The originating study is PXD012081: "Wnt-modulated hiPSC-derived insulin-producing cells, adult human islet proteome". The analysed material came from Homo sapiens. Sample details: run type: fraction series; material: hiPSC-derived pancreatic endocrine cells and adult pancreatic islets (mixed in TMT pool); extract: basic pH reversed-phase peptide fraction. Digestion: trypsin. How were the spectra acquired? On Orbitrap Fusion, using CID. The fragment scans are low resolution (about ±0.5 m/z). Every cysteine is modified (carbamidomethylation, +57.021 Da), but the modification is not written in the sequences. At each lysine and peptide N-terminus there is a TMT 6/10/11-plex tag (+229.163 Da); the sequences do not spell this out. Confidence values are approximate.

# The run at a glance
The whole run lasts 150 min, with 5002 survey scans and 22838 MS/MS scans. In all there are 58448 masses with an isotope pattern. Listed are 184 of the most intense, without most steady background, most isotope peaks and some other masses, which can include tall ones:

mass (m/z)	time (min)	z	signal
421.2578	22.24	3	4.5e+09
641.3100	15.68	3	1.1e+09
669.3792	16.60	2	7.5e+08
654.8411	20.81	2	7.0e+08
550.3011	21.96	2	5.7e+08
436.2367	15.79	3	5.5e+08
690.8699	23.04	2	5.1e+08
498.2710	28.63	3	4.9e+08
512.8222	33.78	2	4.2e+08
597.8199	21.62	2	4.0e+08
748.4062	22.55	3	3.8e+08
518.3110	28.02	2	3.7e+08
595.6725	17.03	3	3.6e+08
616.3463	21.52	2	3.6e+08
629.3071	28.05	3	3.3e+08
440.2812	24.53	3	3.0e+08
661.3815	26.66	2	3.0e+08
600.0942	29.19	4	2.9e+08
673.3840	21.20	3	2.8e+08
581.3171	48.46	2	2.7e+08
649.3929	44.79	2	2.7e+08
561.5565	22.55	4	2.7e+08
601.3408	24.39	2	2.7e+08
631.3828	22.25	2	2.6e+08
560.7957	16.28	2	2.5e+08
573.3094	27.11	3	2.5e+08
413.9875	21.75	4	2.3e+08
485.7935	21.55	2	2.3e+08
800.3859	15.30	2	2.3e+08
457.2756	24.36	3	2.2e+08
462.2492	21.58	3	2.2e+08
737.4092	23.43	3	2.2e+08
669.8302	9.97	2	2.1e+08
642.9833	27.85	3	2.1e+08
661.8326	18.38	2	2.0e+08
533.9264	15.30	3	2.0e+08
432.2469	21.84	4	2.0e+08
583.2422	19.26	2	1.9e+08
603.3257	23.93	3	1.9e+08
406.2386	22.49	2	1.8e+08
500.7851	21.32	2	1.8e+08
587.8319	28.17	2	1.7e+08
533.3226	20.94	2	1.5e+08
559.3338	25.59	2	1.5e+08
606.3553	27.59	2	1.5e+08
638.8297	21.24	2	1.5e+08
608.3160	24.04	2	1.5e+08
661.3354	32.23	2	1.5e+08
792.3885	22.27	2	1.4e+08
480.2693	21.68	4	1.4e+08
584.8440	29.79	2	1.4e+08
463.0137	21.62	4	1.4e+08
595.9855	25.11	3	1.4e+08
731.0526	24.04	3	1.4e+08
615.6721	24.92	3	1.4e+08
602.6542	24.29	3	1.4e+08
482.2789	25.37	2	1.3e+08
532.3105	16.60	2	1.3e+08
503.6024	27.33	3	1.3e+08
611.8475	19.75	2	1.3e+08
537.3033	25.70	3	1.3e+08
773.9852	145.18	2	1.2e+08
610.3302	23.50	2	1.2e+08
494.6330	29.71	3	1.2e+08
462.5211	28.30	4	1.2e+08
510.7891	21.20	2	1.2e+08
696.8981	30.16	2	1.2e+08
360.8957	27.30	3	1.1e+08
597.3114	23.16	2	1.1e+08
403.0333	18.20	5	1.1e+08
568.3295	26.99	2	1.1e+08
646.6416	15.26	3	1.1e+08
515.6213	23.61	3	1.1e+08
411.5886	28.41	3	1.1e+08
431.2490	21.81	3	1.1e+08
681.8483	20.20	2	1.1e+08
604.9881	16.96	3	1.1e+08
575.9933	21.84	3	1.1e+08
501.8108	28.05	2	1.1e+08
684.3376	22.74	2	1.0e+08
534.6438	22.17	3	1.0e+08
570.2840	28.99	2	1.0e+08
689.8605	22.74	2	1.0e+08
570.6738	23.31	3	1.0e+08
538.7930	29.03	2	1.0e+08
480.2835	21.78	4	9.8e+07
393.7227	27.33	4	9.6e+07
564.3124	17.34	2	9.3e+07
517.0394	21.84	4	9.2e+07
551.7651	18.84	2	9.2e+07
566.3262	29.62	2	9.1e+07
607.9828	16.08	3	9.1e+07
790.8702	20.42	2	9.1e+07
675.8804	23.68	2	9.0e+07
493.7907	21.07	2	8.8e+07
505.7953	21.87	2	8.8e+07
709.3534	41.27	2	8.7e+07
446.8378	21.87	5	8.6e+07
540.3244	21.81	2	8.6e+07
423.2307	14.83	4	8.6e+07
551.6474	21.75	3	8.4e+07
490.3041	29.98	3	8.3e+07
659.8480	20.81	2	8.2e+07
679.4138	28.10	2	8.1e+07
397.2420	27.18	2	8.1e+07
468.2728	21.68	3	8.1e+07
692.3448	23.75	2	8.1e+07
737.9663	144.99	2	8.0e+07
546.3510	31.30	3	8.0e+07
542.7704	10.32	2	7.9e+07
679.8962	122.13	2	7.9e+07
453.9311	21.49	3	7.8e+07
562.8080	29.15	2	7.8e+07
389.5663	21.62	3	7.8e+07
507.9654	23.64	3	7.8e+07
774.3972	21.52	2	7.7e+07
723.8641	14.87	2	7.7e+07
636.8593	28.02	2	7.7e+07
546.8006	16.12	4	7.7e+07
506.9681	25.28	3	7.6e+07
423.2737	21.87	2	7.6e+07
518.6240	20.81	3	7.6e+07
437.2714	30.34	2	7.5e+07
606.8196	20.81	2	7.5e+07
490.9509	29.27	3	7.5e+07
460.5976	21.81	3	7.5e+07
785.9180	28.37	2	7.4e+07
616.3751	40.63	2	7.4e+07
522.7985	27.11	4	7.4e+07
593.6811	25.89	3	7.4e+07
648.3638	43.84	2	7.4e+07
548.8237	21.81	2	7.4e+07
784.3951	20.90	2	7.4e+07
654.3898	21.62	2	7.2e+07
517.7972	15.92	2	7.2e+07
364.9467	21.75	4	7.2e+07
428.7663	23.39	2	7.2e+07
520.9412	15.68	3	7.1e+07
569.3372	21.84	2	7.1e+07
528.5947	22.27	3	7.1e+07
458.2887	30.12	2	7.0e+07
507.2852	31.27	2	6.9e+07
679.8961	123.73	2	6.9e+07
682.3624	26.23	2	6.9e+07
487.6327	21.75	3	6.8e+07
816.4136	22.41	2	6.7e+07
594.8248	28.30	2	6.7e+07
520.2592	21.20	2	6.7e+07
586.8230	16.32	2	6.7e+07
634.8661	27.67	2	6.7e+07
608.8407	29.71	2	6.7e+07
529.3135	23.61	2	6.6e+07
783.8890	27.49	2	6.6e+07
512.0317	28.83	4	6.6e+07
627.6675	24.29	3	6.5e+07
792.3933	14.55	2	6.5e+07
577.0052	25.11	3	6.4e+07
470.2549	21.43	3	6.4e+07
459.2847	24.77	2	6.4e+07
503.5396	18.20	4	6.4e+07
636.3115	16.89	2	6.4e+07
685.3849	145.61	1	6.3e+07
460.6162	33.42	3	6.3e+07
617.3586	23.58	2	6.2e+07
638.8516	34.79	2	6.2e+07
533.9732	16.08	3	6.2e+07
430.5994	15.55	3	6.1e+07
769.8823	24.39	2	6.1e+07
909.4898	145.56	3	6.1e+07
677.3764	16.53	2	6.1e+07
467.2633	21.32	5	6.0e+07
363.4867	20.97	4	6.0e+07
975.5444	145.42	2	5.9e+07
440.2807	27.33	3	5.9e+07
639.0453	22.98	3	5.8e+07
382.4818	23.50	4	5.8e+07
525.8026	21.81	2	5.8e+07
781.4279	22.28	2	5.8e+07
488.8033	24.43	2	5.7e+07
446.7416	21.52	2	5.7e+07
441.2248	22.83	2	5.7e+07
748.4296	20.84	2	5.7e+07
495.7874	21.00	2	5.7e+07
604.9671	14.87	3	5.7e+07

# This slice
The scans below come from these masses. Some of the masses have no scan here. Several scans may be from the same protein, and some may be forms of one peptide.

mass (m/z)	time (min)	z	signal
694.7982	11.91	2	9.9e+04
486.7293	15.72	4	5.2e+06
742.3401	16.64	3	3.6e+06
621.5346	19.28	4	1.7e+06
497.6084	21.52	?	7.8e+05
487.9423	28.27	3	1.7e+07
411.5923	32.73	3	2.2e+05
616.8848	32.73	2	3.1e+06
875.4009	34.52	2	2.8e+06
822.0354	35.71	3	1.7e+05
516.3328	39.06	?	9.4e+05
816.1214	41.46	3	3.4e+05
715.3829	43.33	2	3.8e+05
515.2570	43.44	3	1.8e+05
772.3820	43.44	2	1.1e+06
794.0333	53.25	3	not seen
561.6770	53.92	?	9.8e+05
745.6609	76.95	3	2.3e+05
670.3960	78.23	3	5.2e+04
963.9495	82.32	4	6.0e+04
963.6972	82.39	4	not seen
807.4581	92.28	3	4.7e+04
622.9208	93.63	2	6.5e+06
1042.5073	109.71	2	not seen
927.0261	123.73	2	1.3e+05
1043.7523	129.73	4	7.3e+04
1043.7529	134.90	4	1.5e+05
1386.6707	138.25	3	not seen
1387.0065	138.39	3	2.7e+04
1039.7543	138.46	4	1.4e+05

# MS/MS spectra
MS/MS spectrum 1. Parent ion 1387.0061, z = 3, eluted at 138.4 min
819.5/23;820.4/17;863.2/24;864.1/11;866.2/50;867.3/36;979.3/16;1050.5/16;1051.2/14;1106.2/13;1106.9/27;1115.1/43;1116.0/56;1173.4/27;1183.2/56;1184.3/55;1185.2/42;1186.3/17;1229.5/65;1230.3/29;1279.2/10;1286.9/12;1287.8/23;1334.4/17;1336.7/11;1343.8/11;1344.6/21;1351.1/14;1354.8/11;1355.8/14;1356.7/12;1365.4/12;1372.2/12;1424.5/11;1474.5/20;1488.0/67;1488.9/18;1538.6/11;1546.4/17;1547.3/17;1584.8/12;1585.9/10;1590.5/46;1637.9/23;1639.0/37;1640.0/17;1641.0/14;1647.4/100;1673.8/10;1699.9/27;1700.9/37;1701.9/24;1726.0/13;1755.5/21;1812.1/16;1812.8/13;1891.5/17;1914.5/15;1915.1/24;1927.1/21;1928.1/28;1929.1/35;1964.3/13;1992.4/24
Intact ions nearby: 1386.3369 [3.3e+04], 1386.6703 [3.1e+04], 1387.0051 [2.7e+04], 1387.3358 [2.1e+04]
Ion assignments:
- 1183.2: y7
- 1637.9: y9 +PK
- 819.5: y9 2+
- 863.2: y10 2+ +S
- 1050.5: y13 2+ +CSQ
- 1115.1: y14 2+ +E
- 1229.5: y16 2+ +LD
- 1286.9: y17 2+ +D
- 1914.5: y29 2+
- 866.2: b6
- 1584.8: b13
- 1699.9: b14 +D
- 1812.8: b15 +L
- 1585.9: b13 isotope
Sequence: VGYTTDISGTSCIDLDECSQSPKPCNYICK with an M+3 precursor - weak, 45% or VGYTTDISGTSCIDLDECSQ(deam)SPKPCNYICK with an M+2 precursor - very weak, 25% or VGYTTDISGTSCIDLDECSQSPKPCN(deam)YICK with an M+2 precursor - very weak, 20%
Deamidation and a 13C precursor both add about 1 Da.
Protein: Fibrillin-2 (FBN2, P35556)

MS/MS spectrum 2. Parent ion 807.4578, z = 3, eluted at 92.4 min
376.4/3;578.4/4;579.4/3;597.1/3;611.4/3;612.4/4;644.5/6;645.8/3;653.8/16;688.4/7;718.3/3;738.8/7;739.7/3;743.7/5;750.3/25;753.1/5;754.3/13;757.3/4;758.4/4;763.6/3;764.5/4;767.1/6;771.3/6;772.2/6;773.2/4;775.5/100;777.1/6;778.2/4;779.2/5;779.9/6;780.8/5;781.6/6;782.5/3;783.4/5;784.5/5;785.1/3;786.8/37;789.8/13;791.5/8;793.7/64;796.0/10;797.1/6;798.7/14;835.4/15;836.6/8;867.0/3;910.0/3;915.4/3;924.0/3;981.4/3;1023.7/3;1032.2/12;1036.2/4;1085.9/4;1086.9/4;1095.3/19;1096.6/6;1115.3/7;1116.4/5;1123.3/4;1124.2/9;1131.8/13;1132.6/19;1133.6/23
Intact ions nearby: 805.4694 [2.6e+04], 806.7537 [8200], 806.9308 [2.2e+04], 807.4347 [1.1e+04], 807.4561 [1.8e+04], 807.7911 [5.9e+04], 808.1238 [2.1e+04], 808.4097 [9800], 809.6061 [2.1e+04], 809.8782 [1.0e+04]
Ion assignments:
- 835.4: y7
- 597.1: y8 2+ +K
- 653.8: y9 2+ +L
- 867.0: y13 2+
- 1032.2: y16 2+ +TTQ
- 688.4: b4
- 793.7: b10 2+
- 1095.3: b15 2+
Sequence: QTTQINAELKPYITEGR - very strong, 99%
Protein: Oxidoreductase NAD-binding domain-containing protein 1 (OXNAD1, Q96HP4)

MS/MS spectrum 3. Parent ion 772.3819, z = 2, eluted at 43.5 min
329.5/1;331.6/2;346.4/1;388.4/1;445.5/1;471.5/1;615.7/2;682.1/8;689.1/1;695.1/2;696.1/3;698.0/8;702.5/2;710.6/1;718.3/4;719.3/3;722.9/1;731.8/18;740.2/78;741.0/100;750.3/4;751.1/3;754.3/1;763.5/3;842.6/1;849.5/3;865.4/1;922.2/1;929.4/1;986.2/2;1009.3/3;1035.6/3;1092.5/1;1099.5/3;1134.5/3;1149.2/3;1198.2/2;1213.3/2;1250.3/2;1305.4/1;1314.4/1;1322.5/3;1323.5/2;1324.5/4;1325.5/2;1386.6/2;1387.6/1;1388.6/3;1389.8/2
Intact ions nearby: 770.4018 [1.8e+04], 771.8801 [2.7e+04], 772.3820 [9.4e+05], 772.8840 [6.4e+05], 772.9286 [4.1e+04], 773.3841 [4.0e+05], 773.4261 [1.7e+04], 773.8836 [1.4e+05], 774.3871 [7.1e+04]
Ion assignments:
- 702.5: y7
- 849.5: y8 +F
- 1009.3: y9 +C
- 1099.5: b8
- 763.5: prec-H2O 2+
Sequence: TGM(ox)CFSGLVNGR - strong, 90%
Protein: Fibrillin-2 (FBN2, P35556)

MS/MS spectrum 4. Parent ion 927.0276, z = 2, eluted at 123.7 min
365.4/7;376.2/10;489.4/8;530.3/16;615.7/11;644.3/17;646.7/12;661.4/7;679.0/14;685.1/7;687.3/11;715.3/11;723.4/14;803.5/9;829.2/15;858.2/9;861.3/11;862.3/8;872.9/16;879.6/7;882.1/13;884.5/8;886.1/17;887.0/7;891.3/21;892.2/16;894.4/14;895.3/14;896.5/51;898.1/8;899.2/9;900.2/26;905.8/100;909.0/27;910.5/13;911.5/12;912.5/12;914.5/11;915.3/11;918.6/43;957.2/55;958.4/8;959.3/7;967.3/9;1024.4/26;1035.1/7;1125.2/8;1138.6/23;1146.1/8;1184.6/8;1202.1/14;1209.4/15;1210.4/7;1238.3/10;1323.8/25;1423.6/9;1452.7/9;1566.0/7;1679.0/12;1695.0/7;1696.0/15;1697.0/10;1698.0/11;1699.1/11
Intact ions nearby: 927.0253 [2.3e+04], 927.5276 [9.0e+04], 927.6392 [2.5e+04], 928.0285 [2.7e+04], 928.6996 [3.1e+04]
Ion assignments:
- 896.5: y8
- 967.3: y9 +A
- 1024.4: y10 +G
- 1138.6: y11 +N
- 1209.4: y12 +A
- 1323.8: y13 +N
- 530.3: b3 +GNE
- 644.3: b4 +N
- 715.3: b5 +A
- 829.2: b6 +N
- 886.1: b7 +G
- 957.2: b8 +A
- 1238.3: b11 +PAI
- 1566.0: b14 +TLL
- 1679.0: b15 +I
- 879.6: y8-NH3
- 687.3: a5
- 858.2: a7
- 1452.7: y14 or b13
- 887.0: b7 isotope
- 958.4: b8 isotope
- 1210.4: y12 isotope
Sequence: GNENANGAPAITLLIR - very strong, 99%
Protein: FACT complex subunit SPT16 (SUPT16H, Q9Y5B9)

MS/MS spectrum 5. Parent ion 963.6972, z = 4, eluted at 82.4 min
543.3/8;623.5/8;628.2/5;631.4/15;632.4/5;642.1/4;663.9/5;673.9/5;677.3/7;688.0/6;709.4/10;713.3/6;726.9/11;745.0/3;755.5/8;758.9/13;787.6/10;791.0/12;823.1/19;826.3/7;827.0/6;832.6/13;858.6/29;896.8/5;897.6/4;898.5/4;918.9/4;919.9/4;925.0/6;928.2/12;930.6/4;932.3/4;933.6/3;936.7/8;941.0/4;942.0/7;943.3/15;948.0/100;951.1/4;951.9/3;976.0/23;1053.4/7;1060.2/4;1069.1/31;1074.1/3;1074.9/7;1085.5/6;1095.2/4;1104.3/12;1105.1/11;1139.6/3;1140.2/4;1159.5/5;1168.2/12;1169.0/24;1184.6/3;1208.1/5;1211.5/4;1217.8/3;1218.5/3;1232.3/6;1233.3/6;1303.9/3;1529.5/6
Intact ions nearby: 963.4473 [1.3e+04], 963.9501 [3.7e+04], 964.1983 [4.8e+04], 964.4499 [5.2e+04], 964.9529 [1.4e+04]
Ion assignments:
- 631.4: y4
- 623.5: y7 2+ +CPK
- 832.6: y10 2+ +CEE
- 948.0: y12 2+ +TE
- 976.0: y13 2+ +G
- 1069.1: y14 2+ +W
- 1140.2: y16 2+ +AA
- 1169.0: y17 2+ +G
- 1529.5: y23 2+
- 673.9: b8 2+
- 709.4: b9 2+ +A
- 758.9: b10 2+ +V
- 787.6: b11 2+ +G
- 823.1: b12 2+ +A
- 858.6: b13 2+ +A
- 632.4: y4 isotope
Sequence: FRM(ox)DACCCAVGAAWGTECEECPKPGTK - very strong, 99%
Protein: Fibrillin-2 (FBN2, P35556)

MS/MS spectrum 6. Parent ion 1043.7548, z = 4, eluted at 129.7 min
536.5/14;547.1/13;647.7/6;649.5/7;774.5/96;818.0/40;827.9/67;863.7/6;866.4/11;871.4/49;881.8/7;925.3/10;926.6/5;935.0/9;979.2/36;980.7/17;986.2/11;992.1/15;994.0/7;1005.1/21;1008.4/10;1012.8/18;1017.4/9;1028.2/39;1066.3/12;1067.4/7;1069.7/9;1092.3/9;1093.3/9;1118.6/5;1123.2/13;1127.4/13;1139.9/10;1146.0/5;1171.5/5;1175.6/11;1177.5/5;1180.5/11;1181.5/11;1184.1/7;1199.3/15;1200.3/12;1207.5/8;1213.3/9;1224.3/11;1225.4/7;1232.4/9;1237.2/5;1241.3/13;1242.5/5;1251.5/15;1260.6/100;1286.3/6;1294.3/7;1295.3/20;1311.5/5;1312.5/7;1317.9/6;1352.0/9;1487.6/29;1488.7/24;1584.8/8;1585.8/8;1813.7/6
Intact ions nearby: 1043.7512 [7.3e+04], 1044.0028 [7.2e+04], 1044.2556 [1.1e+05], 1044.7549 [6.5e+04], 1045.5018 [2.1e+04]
Ion assignments:
- 1199.3: y7
- 827.9: y9 2+ +PK
- 871.4: y10 2+ +S
- 935.0: y11 2+ +Q
- 1180.5: y15 2+
- 1237.2: y16 2+ +L
- 866.4: b6
- 979.2: b7 +I
- 1066.3: b8 +S
- 1224.3: b10 +GT
- 1311.5: b11 +S
- 1487.6: b23 2+
- 1171.5: y15-H2O 2+
- 1123.2: b9 or y14 2+
- 1067.4: b8 isotope
- 1200.3: y7 isotope
- 1225.4: b10 isotope
Sequence: VGYTTDISGTSCIDLDECSQSPKP(ox)CNYICK - moderate, 70% or something else - very weak, 30%
Protein: Fibrillin-2 (FBN2, P35556), if the peptide is right

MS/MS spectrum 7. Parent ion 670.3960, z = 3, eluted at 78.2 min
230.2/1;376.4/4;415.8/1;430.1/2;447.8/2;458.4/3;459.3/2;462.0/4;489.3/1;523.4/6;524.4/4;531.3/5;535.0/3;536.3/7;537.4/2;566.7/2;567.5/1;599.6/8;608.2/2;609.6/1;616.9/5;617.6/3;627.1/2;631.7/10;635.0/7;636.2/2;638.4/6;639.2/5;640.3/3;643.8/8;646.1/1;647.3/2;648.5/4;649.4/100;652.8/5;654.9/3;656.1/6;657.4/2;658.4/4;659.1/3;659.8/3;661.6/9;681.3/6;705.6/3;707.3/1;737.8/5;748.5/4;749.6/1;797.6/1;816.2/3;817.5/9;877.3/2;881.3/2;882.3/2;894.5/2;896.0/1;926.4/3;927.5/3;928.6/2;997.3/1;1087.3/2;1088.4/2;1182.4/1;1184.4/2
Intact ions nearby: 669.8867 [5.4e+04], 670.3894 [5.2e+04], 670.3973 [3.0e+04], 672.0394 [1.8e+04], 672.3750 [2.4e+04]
Ion assignments:
- 376.4: y1 +K
- 536.3: y2 +C
- 649.4: y3 +L
- 748.5: y4 +V
- 638.4: y9 2+
- 462.0: b4 2+
- 631.7: b7 2+ +PIE
- 817.5: b10 2+ +VLC
- 537.4: y2 isotope
- 749.6: y4 isotope
Sequence: KM(ox)STPIEVLCK - very strong, 99%
Protein: Casein kinase I isoform delta (CSNK1D, P48730) (or a close relative)

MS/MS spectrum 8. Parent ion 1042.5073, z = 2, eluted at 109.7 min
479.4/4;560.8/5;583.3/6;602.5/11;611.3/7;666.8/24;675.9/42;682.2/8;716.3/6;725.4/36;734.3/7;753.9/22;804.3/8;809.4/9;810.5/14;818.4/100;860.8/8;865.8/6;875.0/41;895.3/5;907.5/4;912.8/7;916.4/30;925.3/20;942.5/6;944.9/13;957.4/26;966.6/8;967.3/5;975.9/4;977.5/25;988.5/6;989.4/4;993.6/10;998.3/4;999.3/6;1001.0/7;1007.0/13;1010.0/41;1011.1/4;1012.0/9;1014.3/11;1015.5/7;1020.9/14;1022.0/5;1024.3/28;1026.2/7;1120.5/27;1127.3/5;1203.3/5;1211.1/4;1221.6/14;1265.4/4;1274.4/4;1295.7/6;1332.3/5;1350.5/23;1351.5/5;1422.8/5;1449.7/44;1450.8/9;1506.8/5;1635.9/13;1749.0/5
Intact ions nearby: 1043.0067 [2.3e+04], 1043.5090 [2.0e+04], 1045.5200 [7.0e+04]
Ion assignments:
- 734.3: y7
- 1127.3: y10 +YTE
- 1274.4: y11 +F
- 583.3: b3 +HTD
- 682.2: b4 +V
- 810.5: b5 +Q
- 957.4: b6 +F
- 1120.5: b7 +Y
- 1221.6: b8 +T
- 611.3: b8 2+
- 1350.5: b9 +E
- 675.9: b9 2+
- 1449.7: b10 +V
- 725.4: b10 2+
- 1506.8: b11 +G
- 753.9: b11 2+
- 1635.9: b12 +E
- 818.4: b12 2+
- 1749.0: b13 +I
- 875.0: b13 2+
- 975.9: b15 2+ +TT
- 716.3: y7-H2O
- 1351.5: b9 isotope
- 1450.8: b10 isotope
Sequence: HTDVQFYTEVGEITTD - very strong, 99%
Protein: FACT complex subunit SPT16 (SUPT16H, Q9Y5B9)

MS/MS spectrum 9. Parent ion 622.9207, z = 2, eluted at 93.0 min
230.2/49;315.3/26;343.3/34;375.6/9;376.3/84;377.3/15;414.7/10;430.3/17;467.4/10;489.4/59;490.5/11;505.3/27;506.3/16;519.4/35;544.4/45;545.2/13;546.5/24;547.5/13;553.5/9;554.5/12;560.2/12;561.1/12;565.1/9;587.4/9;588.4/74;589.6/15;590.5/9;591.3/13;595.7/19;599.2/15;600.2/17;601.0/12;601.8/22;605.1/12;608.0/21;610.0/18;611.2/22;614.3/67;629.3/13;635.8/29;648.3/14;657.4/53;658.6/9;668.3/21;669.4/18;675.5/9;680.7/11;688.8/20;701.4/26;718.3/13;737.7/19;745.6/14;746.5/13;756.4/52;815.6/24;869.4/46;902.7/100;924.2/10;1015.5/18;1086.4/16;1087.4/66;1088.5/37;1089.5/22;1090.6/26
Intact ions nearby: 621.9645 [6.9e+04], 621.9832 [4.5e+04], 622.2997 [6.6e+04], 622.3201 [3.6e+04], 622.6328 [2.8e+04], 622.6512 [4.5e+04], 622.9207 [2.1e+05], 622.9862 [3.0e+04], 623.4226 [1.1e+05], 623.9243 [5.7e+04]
Ion assignments:
- 376.3: y1 +K
- 489.4: y2 +L
- 588.4: y3 +V
- 701.4: y4 +I
- 815.6: y5 +N
- 902.7: y6 +S
- 343.3: b1 +L
- 430.3: b2 +S
- 544.4: b3 +N
- 657.4: b4 +I
- 756.4: b5 +V
- 315.3: a1
- 614.3: prec-H2O 2+
- 377.3: y1 isotope
- 490.5: y2 isotope
- 545.2: b3 isotope
- 589.6: y3 isotope
- 658.6: b4 isotope
Sequence: LSNIVLK - moderate, 80% or ISNIVIK - very weak, 20%
I/L variants: identical fragment masses.
Protein: Condensin-2 complex subunit D3 (NCAPD3, P42695) (or a close relative)

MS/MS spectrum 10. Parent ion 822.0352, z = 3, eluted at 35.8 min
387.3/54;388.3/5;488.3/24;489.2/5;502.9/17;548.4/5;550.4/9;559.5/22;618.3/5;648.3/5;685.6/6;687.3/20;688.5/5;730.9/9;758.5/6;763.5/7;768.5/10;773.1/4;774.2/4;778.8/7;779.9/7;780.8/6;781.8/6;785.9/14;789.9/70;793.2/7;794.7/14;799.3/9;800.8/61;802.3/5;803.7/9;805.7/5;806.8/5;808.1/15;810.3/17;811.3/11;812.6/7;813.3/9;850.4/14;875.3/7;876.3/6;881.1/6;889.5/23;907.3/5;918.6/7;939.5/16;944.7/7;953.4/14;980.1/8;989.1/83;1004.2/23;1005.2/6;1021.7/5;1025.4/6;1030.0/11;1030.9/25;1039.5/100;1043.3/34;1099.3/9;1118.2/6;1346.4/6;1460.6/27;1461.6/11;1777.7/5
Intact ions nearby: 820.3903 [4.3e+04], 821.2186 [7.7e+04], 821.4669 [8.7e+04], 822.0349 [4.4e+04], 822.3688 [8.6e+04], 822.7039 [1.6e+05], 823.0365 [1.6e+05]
Ion assignments:
- 387.3: y3 +PDR
- 488.3: y4 +T
- 687.3: y6 +QA
- 850.4: y7 +Y
- 907.3: y8 +G
- 502.9: y9 2+ +P
- 763.5: y13 2+
- 648.3: b4
- 939.5: b6 +YQ
- 550.4: b7 2+ +C
- 1460.6: b10 +SCN
- 730.9: b10 2+
- 808.1: b12 2+ +PG
- 1777.7: b13 +Y
- 953.4: b14 2+ +Q
- 989.1: b15 2+ +A
- 1039.5: b16 2+ +T
- 980.1: b15-H2O 2+
- 559.5: y10 2+ or y5
- 889.5: b13 2+ or y8-H2O
- 388.3: y3 isotope
- 489.2: y4 isotope
- 688.5: y6 isotope
- 1461.6: b10 isotope
Sequence: M(ox)IGTYQCSCNPGYQATPDR - very strong, 99%
Protein: Fibrillin-2 (FBN2, P35556)

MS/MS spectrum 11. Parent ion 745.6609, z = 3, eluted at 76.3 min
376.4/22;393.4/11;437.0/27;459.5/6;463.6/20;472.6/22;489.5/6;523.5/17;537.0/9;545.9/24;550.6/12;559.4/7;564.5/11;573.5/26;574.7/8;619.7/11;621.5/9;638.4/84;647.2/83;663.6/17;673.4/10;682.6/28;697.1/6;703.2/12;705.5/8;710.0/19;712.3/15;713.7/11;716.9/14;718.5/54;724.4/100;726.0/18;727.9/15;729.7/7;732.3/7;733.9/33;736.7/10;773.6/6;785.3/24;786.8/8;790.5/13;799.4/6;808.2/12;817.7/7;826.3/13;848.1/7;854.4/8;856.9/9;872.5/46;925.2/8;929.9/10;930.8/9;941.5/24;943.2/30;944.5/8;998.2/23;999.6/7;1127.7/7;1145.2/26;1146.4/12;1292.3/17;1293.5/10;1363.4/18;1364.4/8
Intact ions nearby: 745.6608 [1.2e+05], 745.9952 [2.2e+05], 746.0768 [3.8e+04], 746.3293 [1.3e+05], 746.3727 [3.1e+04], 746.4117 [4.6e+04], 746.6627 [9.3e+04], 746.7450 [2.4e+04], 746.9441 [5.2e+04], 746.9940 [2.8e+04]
Ion assignments:
- 376.4: y1 +K
- 785.3: y4 +M(diox)DM
- 872.5: y5 +S
- 943.2: y6 +A
- 545.9: y7 2+ +M(ox)
- 619.7: y8 2+ +F
- 705.5: y10 2+ +DG
- 786.8: y11 2+ +Y
- 826.3: b4
- 941.5: b5 +D
- 998.2: b6 +G
- 573.5: b7 2+ +F
- 1292.3: b8 +M(ox)
- 647.2: b8 2+
- 1363.4: b9 +A
- 682.6: b9 2+
- 726.0: b10 2+ +S
- 854.4: y5-H2O
- 925.2: y6-H2O
- 673.4: b9-H2O 2+
- 716.9: b10-H2O 2+
- 1293.5: b8 isotope
- 1364.4: b9 isotope
Sequence: CLCYDGFM(ox)ASM(diox)DMK - weak, 50% or CLCYDGFM(ox)ASMDM(diox)K - weak, 40%
Positional isomers that this scan does not fully resolve.
Protein: Fibrillin-2 (FBN2, P35556)

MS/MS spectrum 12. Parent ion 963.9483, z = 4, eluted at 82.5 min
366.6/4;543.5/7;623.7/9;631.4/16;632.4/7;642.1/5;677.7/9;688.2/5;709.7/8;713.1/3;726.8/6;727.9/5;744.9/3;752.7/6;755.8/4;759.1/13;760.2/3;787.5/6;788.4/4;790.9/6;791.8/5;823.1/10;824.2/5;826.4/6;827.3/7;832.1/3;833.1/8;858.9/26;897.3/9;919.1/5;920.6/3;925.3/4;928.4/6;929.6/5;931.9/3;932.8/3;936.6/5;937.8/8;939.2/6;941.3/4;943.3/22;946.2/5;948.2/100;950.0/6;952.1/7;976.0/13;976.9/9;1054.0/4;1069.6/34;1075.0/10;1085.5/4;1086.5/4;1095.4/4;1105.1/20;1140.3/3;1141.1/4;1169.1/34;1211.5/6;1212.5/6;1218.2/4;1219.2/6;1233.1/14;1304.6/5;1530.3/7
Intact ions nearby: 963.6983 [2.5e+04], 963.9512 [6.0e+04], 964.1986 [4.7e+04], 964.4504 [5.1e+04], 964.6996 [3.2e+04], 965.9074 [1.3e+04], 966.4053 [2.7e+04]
Ion assignments:
- 631.4: y4
- 543.5: y6 2+ +PK
- 623.7: y7 2+ +C
- 897.3: y11 2+
- 976.0: y13 2+ +GT
- 1140.3: y16 2+ +AAW
- 1218.2: y18 2+ +VG
- 759.1: b10 2+
- 787.5: b11 2+ +G
- 823.1: b12 2+ +A
- 943.3: y21 3+ or b14-NH3 2+
- 632.4: y4 isotope
Sequence: FRM(ox)DACCCAVGAAWGTECEECPKPGTK with an M+1 precursor - very weak, 25% or FR(cit)M(ox)DACCCAVGAAWGTECEECPKPGTK - very weak, 20% or something else - weak, 55%
Deamidation and a 13C precursor both add about 1 Da.
Protein: Fibrillin-2 (FBN2, P35556), if the peptide is right

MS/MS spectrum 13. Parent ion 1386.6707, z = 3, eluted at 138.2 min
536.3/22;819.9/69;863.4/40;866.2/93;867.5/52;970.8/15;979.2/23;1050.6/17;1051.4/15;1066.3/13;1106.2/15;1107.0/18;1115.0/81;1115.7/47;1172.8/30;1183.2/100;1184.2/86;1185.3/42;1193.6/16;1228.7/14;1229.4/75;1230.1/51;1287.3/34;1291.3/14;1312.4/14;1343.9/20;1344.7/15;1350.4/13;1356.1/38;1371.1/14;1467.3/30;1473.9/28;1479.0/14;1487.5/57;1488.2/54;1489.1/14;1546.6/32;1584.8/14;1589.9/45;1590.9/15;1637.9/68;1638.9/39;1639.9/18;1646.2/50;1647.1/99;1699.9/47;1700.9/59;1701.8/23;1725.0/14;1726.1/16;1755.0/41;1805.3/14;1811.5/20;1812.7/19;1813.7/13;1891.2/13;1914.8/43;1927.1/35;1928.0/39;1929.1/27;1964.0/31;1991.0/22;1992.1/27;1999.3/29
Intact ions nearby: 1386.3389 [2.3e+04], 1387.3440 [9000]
Ion assignments:
- 536.3: y2 +CK
- 1726.1: y10
- 863.4: y10 2+
- 1051.4: y13 2+ +CSQ
- 1115.7: y14 2+ +E
- 1229.4: y16 2+ +LD
- 1287.3: y17 2+ +D
- 1343.9: y18 2+ +I
- 1467.3: y20 2+ +SC
- 1546.6: y22 2+ +GT
- 1589.9: y23 2+ +S
- 1646.2: y24 2+ +I
- 1805.3: y27 2+ +TTD
- 1914.8: y29 2+ +GY
- 1584.8: b13
- 1699.9: b14 +D
- 1487.5: b23 2+
- 1811.5: b28 2+
- 1891.2: b29 2+ +C
- 1700.9: b14 isotope
Sequence: VGYTTDISGTSCIDLDECSQSPKPCN(deam)YICK with an M+1 precursor - strong, 85% or VGYTTDISGTSCIDLDECSQ(deam)SPKPCNYICK with an M+1 precursor - very weak, 5%
Protein: Fibrillin-2 (FBN2, P35556)

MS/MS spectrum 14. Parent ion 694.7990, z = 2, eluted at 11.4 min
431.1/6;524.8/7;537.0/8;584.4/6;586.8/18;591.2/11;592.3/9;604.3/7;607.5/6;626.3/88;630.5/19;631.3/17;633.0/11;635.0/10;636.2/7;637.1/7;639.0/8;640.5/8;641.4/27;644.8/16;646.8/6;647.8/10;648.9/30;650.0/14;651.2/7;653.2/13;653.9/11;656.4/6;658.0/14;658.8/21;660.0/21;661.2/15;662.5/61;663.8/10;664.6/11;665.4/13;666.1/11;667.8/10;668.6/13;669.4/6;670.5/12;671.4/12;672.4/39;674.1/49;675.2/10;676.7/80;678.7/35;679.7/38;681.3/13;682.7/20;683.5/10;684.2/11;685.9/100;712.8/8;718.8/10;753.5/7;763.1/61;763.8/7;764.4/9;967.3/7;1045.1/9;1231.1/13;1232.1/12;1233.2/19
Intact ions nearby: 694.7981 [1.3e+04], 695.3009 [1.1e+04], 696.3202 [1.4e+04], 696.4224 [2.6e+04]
Ion assignments:
- 626.3: y5
- 431.1: b2 +NS
- 591.2: b3 +C
- 763.1: b5 +GD
- 967.3: b7 +GF
- 685.9: prec-H2O 2+
Sequence: NSCGDGFCSR - strong, 95%
Protein: Fibrillin-2 (FBN2, P35556)

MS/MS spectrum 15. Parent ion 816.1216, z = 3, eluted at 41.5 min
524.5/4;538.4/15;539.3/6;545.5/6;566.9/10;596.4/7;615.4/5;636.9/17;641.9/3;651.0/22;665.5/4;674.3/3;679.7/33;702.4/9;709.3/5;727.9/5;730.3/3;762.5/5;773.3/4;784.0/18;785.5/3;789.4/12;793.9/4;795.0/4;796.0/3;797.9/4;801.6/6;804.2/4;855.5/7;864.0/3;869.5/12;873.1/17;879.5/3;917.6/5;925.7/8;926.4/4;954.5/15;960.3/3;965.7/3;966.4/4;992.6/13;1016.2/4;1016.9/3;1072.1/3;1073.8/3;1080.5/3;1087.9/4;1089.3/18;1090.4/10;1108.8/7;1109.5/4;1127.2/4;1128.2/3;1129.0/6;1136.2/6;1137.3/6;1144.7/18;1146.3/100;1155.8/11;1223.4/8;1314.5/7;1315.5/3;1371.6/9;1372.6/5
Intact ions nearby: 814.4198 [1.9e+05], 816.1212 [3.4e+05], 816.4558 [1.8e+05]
Ion assignments:
- 596.4: y6
- 709.3: y7 +L
- 879.5: y9 +GL
- 992.6: y10 +P(ox)
- 1146.3: y12 +GP
- 873.1: y16 2+
- 1080.5: y20 2+
- 702.4: b5
- 651.0: b9 2+
- 679.7: b10 2+ +G
- 727.9: b11 2+ +P
- 869.5: b14 2+ +P(ox)GL
- 954.5: b16 2+ +LG
Sequence: GQTGEKGP(ox)AGPP(ox)GLLGPP(ox)GPR - weak, 45% or something else - weak, 55%
Protein: Collagen alpha-1(XXVI) chain (COL26A1, Q96A83), if the peptide is right

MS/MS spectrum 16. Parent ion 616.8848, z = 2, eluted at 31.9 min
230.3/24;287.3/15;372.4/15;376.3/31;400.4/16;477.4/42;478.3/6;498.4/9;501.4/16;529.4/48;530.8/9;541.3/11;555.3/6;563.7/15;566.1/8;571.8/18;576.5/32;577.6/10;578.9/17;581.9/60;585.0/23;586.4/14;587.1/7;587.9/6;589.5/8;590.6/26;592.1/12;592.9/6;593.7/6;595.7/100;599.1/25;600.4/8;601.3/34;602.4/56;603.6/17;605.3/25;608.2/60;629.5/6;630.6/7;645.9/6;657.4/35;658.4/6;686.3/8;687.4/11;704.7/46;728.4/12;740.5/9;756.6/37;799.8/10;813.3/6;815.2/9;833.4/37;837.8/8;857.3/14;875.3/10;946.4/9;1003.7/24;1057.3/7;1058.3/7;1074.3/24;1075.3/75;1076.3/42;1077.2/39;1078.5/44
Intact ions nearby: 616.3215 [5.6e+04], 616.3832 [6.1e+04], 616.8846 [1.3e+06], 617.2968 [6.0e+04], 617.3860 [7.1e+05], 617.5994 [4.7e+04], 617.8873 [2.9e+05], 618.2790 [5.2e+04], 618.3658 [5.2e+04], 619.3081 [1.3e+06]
Ion assignments:
- 376.3: y1 +K
- 477.4: y2 +T
- 576.5: y3 +V
- 704.7: y4 +Q
- 833.4: y5 +E
- 287.3: b1 +G
- 400.4: b2 +L
- 529.4: b3 +E
- 657.4: b4 +Q
- 756.6: b5 +V
- 687.4: y4-NH3
- 372.4: a2
- 501.4: a3
- 629.5: a4
- 608.2: prec-H2O 2+
- 478.3: y2 isotope
- 577.6: y3 isotope
- 658.4: b4 isotope
Sequence: GLEQVTK - very strong, 99%
Protein: Probable E3 ubiquitin-protein ligase HECTD4 (HECTD4, Q9Y4D8)

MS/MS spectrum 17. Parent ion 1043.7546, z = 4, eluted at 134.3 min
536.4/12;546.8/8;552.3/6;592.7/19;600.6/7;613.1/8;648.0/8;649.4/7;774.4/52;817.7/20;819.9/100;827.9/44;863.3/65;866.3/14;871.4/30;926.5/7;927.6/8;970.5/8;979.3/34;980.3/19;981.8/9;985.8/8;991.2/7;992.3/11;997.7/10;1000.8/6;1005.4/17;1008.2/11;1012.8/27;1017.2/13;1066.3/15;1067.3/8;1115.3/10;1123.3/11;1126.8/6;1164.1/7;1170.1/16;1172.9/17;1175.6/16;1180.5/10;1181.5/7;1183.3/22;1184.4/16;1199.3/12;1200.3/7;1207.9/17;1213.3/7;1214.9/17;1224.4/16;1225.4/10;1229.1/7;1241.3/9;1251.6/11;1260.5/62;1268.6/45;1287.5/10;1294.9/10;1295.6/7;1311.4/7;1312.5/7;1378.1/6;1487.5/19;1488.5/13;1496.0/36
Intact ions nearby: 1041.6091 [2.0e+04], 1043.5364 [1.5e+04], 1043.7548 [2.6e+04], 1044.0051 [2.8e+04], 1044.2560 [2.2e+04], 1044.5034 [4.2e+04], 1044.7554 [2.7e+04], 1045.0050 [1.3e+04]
Ion assignments:
- 536.4: y2 +CK
- 649.4: y3 +I
- 1199.3: y7
- 1180.5: y15 2+
- 1294.9: y17 2+ +DL
- 863.3: y17 3+
- 1017.2: y21 3+
- 866.3: b6
- 979.3: b7 +I
- 1066.3: b8 +S
- 1224.4: b10 +GT
- 1311.4: b11 +S
- 1260.5: b21 2+
- 1487.5: b23 2+ +PK
- 1123.3: b9 or y14 2+
- 980.3: b7 isotope
- 1067.3: b8 isotope
- 1200.3: y7 isotope
- 1225.4: b10 isotope
- 1312.5: b11 isotope
Sequence: VGYTTDISGTSCIDLDECSQSPKP(ox)CNYICK - very weak, 25% or VGYTTDISGTSCIDLDECSQSP(ox)KPCNYICK - very weak, 5% or something else - moderate, 70%
Positional isomers that this scan does not fully resolve.
Protein: Fibrillin-2 (FBN2, P35556), if the peptide is right

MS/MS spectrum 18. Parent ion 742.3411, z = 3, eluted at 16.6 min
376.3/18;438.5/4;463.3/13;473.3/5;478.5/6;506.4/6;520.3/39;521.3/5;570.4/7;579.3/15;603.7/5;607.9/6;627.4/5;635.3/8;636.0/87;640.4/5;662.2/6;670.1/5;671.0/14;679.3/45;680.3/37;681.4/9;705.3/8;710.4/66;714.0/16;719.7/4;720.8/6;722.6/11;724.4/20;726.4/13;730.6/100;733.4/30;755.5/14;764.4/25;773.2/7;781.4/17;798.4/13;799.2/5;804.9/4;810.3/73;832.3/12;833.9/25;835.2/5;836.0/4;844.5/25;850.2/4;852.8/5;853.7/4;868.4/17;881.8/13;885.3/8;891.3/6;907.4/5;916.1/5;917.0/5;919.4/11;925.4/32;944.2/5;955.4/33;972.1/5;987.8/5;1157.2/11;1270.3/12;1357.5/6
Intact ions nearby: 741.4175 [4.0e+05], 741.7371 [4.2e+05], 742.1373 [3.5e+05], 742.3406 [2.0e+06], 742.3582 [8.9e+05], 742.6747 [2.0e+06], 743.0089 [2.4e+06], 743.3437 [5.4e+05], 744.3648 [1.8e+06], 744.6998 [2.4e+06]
Ion assignments:
- 376.3: y1 +K
- 463.3: y2 +S
- 520.3: y3 +G
- 781.4: y5 +TC
- 868.4: y6 +S
- 955.4: y7 +S
- 671.0: y11 2+
- 798.4: b4
- 885.3: b5 +S
- 579.3: b8 2+ +SGQ
- 636.0: b9 2+ +I
- 1357.5: b10 +S
- 679.3: b10 2+
- 881.8: b14 2+
- 705.3: y12-H2O 2+
- 570.4: b8-H2O 2+
- 714.0: b11-H2O 2+
- 844.5: b13-H2O 2+
- 764.4: b12-H2O 2+ or y5-NH3
- 521.3: y3 isotope
- 799.2: b4 isotope
Sequence: M(ox)CTCSSGQISSTCGSK - very strong, 99%
Protein: Fibrillin-2 (FBN2, P35556)

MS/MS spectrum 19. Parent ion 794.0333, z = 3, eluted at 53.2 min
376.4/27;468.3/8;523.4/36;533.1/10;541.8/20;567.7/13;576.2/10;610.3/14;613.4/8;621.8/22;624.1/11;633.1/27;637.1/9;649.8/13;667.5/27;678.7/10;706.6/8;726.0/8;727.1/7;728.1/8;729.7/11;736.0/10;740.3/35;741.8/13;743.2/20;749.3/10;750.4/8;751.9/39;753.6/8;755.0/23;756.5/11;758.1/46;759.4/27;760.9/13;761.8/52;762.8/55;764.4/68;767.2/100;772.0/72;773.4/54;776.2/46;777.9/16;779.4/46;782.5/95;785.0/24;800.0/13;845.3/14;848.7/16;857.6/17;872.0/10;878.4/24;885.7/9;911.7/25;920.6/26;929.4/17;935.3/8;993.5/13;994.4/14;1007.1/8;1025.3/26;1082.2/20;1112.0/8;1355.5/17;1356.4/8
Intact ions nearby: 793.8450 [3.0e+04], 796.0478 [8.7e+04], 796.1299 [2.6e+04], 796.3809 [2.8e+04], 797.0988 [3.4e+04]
Ion assignments:
- 376.4: y1 +K
- 523.4: y2 +F
- 610.3: y3 +S
- 667.5: y4 +G
- 782.5: y5 +D
- 649.8: y9 2+
- 751.9: y11 2+ +GM(ox)
- 764.4: b4
- 878.4: b5 +N
- 621.8: b8 2+ +GM(ox)C
- 1355.5: b9 +I
- 678.7: b9 2+
- 857.6: b12 2+ +NED
- 929.4: b14 2+ +GS
- 920.6: b14-H2O 2+
- 800.0: b11 2+ or y12-H2O 2+
- 1356.4: b9 isotope
Sequence: NM(ox)CLNGM(ox)CINEDGSFK - very strong, 99%
Protein: Fibrillin-2 (FBN2, P35556) (or a close relative)

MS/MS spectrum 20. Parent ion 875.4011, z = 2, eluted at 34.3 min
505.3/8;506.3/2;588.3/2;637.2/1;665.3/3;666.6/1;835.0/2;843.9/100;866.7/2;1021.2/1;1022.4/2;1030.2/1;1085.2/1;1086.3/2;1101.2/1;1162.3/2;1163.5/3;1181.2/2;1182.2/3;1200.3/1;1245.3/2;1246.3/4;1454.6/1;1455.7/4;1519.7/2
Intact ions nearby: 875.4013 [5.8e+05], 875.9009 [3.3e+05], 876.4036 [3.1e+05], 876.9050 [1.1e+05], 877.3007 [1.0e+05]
Ion assignments:
- 505.3: b2 +CD
- 665.3: b3 +C
- 506.3: b2 isotope
Sequence: CDCPPGLAVGM(ox)DGR - weak, 60% or something else - weak, 40%
Protein: Fibrillin-2 (FBN2, P35556), if the peptide is right

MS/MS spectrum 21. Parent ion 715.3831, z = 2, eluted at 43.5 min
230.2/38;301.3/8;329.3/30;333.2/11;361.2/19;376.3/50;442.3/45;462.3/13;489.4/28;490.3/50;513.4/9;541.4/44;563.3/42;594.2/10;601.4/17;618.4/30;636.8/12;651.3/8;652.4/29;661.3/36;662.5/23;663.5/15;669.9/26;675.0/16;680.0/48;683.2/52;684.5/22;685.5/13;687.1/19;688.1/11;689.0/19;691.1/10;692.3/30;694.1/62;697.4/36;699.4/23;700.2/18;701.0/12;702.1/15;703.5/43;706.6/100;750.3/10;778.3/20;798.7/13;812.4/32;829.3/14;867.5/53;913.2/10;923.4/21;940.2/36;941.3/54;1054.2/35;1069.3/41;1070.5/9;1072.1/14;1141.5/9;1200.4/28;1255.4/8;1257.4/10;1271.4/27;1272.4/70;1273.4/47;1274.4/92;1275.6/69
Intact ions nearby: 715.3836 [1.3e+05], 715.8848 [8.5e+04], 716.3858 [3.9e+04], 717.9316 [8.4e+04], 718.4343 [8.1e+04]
Ion assignments:
- 376.3: y1 +K
- 489.4: y2 +L
- 652.4: y3 +Y
- 812.4: y4 +C
- 940.2: y5 +Q
- 1069.3: y6 +E
- 361.2: b1 +M
- 490.3: b2 +E
- 618.4: b3 +Q
- 778.3: b4 +C
- 941.3: b5 +Y
- 601.4: b3-NH3
- 333.2: a1
- 462.3: a2
- 750.3: a4
- 923.4: y5-NH3 or b5-H2O
- 706.6: prec-H2O 2+
- 1070.5: y6 isotope
Sequence: MEQCYLK - very strong, 99%
Protein: Fibrillin-2 (FBN2, P35556)

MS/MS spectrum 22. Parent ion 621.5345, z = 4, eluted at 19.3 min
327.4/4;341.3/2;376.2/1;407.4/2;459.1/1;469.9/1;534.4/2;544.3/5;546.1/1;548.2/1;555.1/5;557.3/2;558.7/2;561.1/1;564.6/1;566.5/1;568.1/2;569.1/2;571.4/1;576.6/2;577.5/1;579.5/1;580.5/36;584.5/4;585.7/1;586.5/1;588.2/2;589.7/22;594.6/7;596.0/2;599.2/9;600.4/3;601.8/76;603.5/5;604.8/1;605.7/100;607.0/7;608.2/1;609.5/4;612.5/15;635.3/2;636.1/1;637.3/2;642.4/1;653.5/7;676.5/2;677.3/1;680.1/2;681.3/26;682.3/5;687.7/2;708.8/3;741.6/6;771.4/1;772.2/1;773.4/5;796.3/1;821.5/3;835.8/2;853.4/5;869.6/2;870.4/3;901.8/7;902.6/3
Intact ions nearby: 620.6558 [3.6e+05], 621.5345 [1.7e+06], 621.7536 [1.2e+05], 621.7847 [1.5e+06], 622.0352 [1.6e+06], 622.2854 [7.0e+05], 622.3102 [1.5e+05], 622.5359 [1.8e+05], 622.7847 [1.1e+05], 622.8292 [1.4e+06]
Ion assignments:
- 588.2: y4
- 708.8: y11 2+
- 773.4: y12 2+ +E
- 853.4: y13 2+ +C
- 901.8: y14 2+ +P
- 601.8: y14 3+
- 544.3: b3 +AWG
- 681.3: b4 +H
- 687.7: b9 2+
- 682.3: b4 isotope
Sequence: AWGHPCEM(ox)CPAQPQPCRR - very strong, 99%
Protein: Fibrillin-2 (FBN2, P35556)

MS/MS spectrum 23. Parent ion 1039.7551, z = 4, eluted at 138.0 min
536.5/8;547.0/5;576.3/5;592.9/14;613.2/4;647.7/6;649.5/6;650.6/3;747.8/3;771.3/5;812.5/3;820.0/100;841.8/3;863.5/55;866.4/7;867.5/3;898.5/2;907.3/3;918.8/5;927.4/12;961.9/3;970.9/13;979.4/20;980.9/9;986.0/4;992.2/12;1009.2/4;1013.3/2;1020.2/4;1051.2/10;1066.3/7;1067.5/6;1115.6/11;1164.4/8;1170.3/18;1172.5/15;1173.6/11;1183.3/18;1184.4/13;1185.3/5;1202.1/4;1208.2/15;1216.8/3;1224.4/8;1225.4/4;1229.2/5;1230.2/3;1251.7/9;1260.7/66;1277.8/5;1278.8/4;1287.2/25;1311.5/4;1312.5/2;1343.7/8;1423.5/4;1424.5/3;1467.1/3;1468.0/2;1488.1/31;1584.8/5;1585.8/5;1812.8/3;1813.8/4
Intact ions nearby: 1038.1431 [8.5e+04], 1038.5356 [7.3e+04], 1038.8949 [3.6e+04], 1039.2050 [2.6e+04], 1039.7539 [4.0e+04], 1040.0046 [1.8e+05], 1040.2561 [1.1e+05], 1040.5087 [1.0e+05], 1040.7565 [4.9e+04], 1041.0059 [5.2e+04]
Ion assignments:
- 812.5: y4
- 1183.3: y7 +PCN
- 863.5: y10 2+ +SPK
- 927.4: y11 2+ +Q
- 970.9: y12 2+ +S
- 1172.5: y15 2+ +DEC
- 1229.2: y16 2+ +L
- 820.0: y16 3+
- 866.4: b6
- 979.4: b7 +I
- 1066.3: b8 +S
- 1224.4: b10 +GT
- 1311.5: b11 +S
- 1812.8: b15
- 867.5: b6 isotope
- 1067.5: b8 isotope
- 1184.4: y7 isotope
- 1225.4: b10 isotope
- 1312.5: b11 isotope
- 1813.8: b15 isotope
Sequence: VGYTTDISGTSCIDLDECSQSPKPCNYICK - very strong, 99%
Protein: Fibrillin-2 (FBN2, P35556)

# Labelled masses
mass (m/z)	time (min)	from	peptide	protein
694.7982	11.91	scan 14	NSCGDGFCSR	FBN2
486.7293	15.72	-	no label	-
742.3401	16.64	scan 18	M(ox)CTCSSGQISSTCGSK	FBN2
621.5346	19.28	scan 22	AWGHPCEM(ox)CPAQPQPCRR	FBN2
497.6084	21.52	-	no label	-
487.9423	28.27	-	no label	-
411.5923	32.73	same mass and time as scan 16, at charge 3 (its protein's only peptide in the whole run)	GLEQVTK	HECTD4 (rests on one peptide)
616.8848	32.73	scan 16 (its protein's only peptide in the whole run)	GLEQVTK	HECTD4 (rests on one peptide)
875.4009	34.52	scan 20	CDCPPGLAVGM(ox)DGR (uncertain)	FBN2, if the peptide is right
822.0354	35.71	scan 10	M(ox)IGTYQCSCNPGYQATPDR	FBN2
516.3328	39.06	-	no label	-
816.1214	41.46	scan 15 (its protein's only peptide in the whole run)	GQTGEKGP(ox)AGPP(ox)GLLGPP(ox)GPR (only a guess)	COL26A1, if the peptide is right (rests on one peptide)
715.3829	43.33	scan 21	MEQCYLK	FBN2
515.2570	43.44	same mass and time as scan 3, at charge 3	TGM(ox)CFSGLVNGR	FBN2
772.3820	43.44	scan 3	TGM(ox)CFSGLVNGR	FBN2
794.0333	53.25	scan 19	NM(ox)CLNGM(ox)CINEDGSFK	FBN2 (or a close relative)
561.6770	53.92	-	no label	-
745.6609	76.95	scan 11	CLCYDGFM(ox)ASM(diox)DMK (site uncertain)	FBN2
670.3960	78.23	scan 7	KM(ox)STPIEVLCK	CSNK1D (or a close relative)
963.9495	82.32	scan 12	FRM(ox)DACCCAVGAAWGTECEECPKPGTK with an M+1 precursor (only a guess)	FBN2, if the peptide is right
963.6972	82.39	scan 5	FRM(ox)DACCCAVGAAWGTECEECPKPGTK	FBN2
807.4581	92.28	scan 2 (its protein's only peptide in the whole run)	QTTQINAELKPYITEGR	OXNAD1 (rests on one peptide)
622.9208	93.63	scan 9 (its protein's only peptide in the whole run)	LSNIVLK (I or L uncertain)	NCAPD3 (or a close relative) (rests on one peptide)
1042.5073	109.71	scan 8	HTDVQFYTEVGEITTD	SUPT16H
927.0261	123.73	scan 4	GNENANGAPAITLLIR	SUPT16H
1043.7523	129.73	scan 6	VGYTTDISGTSCIDLDECSQSPKP(ox)CNYICK (uncertain)	FBN2, if the peptide is right
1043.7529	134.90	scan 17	VGYTTDISGTSCIDLDECSQSPKP(ox)CNYICK (only a guess)	FBN2, if the peptide is right
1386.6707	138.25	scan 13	VGYTTDISGTSCIDLDECSQSPKPCN(deam)YICK with an M+1 precursor	FBN2
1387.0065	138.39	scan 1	VGYTTDISGTSCIDLDECSQSPKPCNYICK with an M+3 precursor (uncertain)	FBN2
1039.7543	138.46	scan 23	VGYTTDISGTSCIDLDECSQSPKPCNYICK	FBN2

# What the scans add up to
- Scans 1, 3, 5, 10, 11, 13, 14, 18, 19, 21, 22 and 23: 10 peptides of Fibrillin-2 (FBN2, P35556). These scans cover residues 117-126, 129-144, 246-263, 363-374, 625-640, 1000-1006, 1020-1046, 1219-1237, 1308-1321 and 2478-2507 of its 2912 residues. 1 of the peptides could also come from a close relative. Scans 6, 12, 17 and 20 may belong here too.
- Scans 4 and 8: 2 peptides of FACT complex subunit SPT16 (SUPT16H, Q9Y5B9). These scans cover residues 93-108 and 735-750 of its 1047 residues.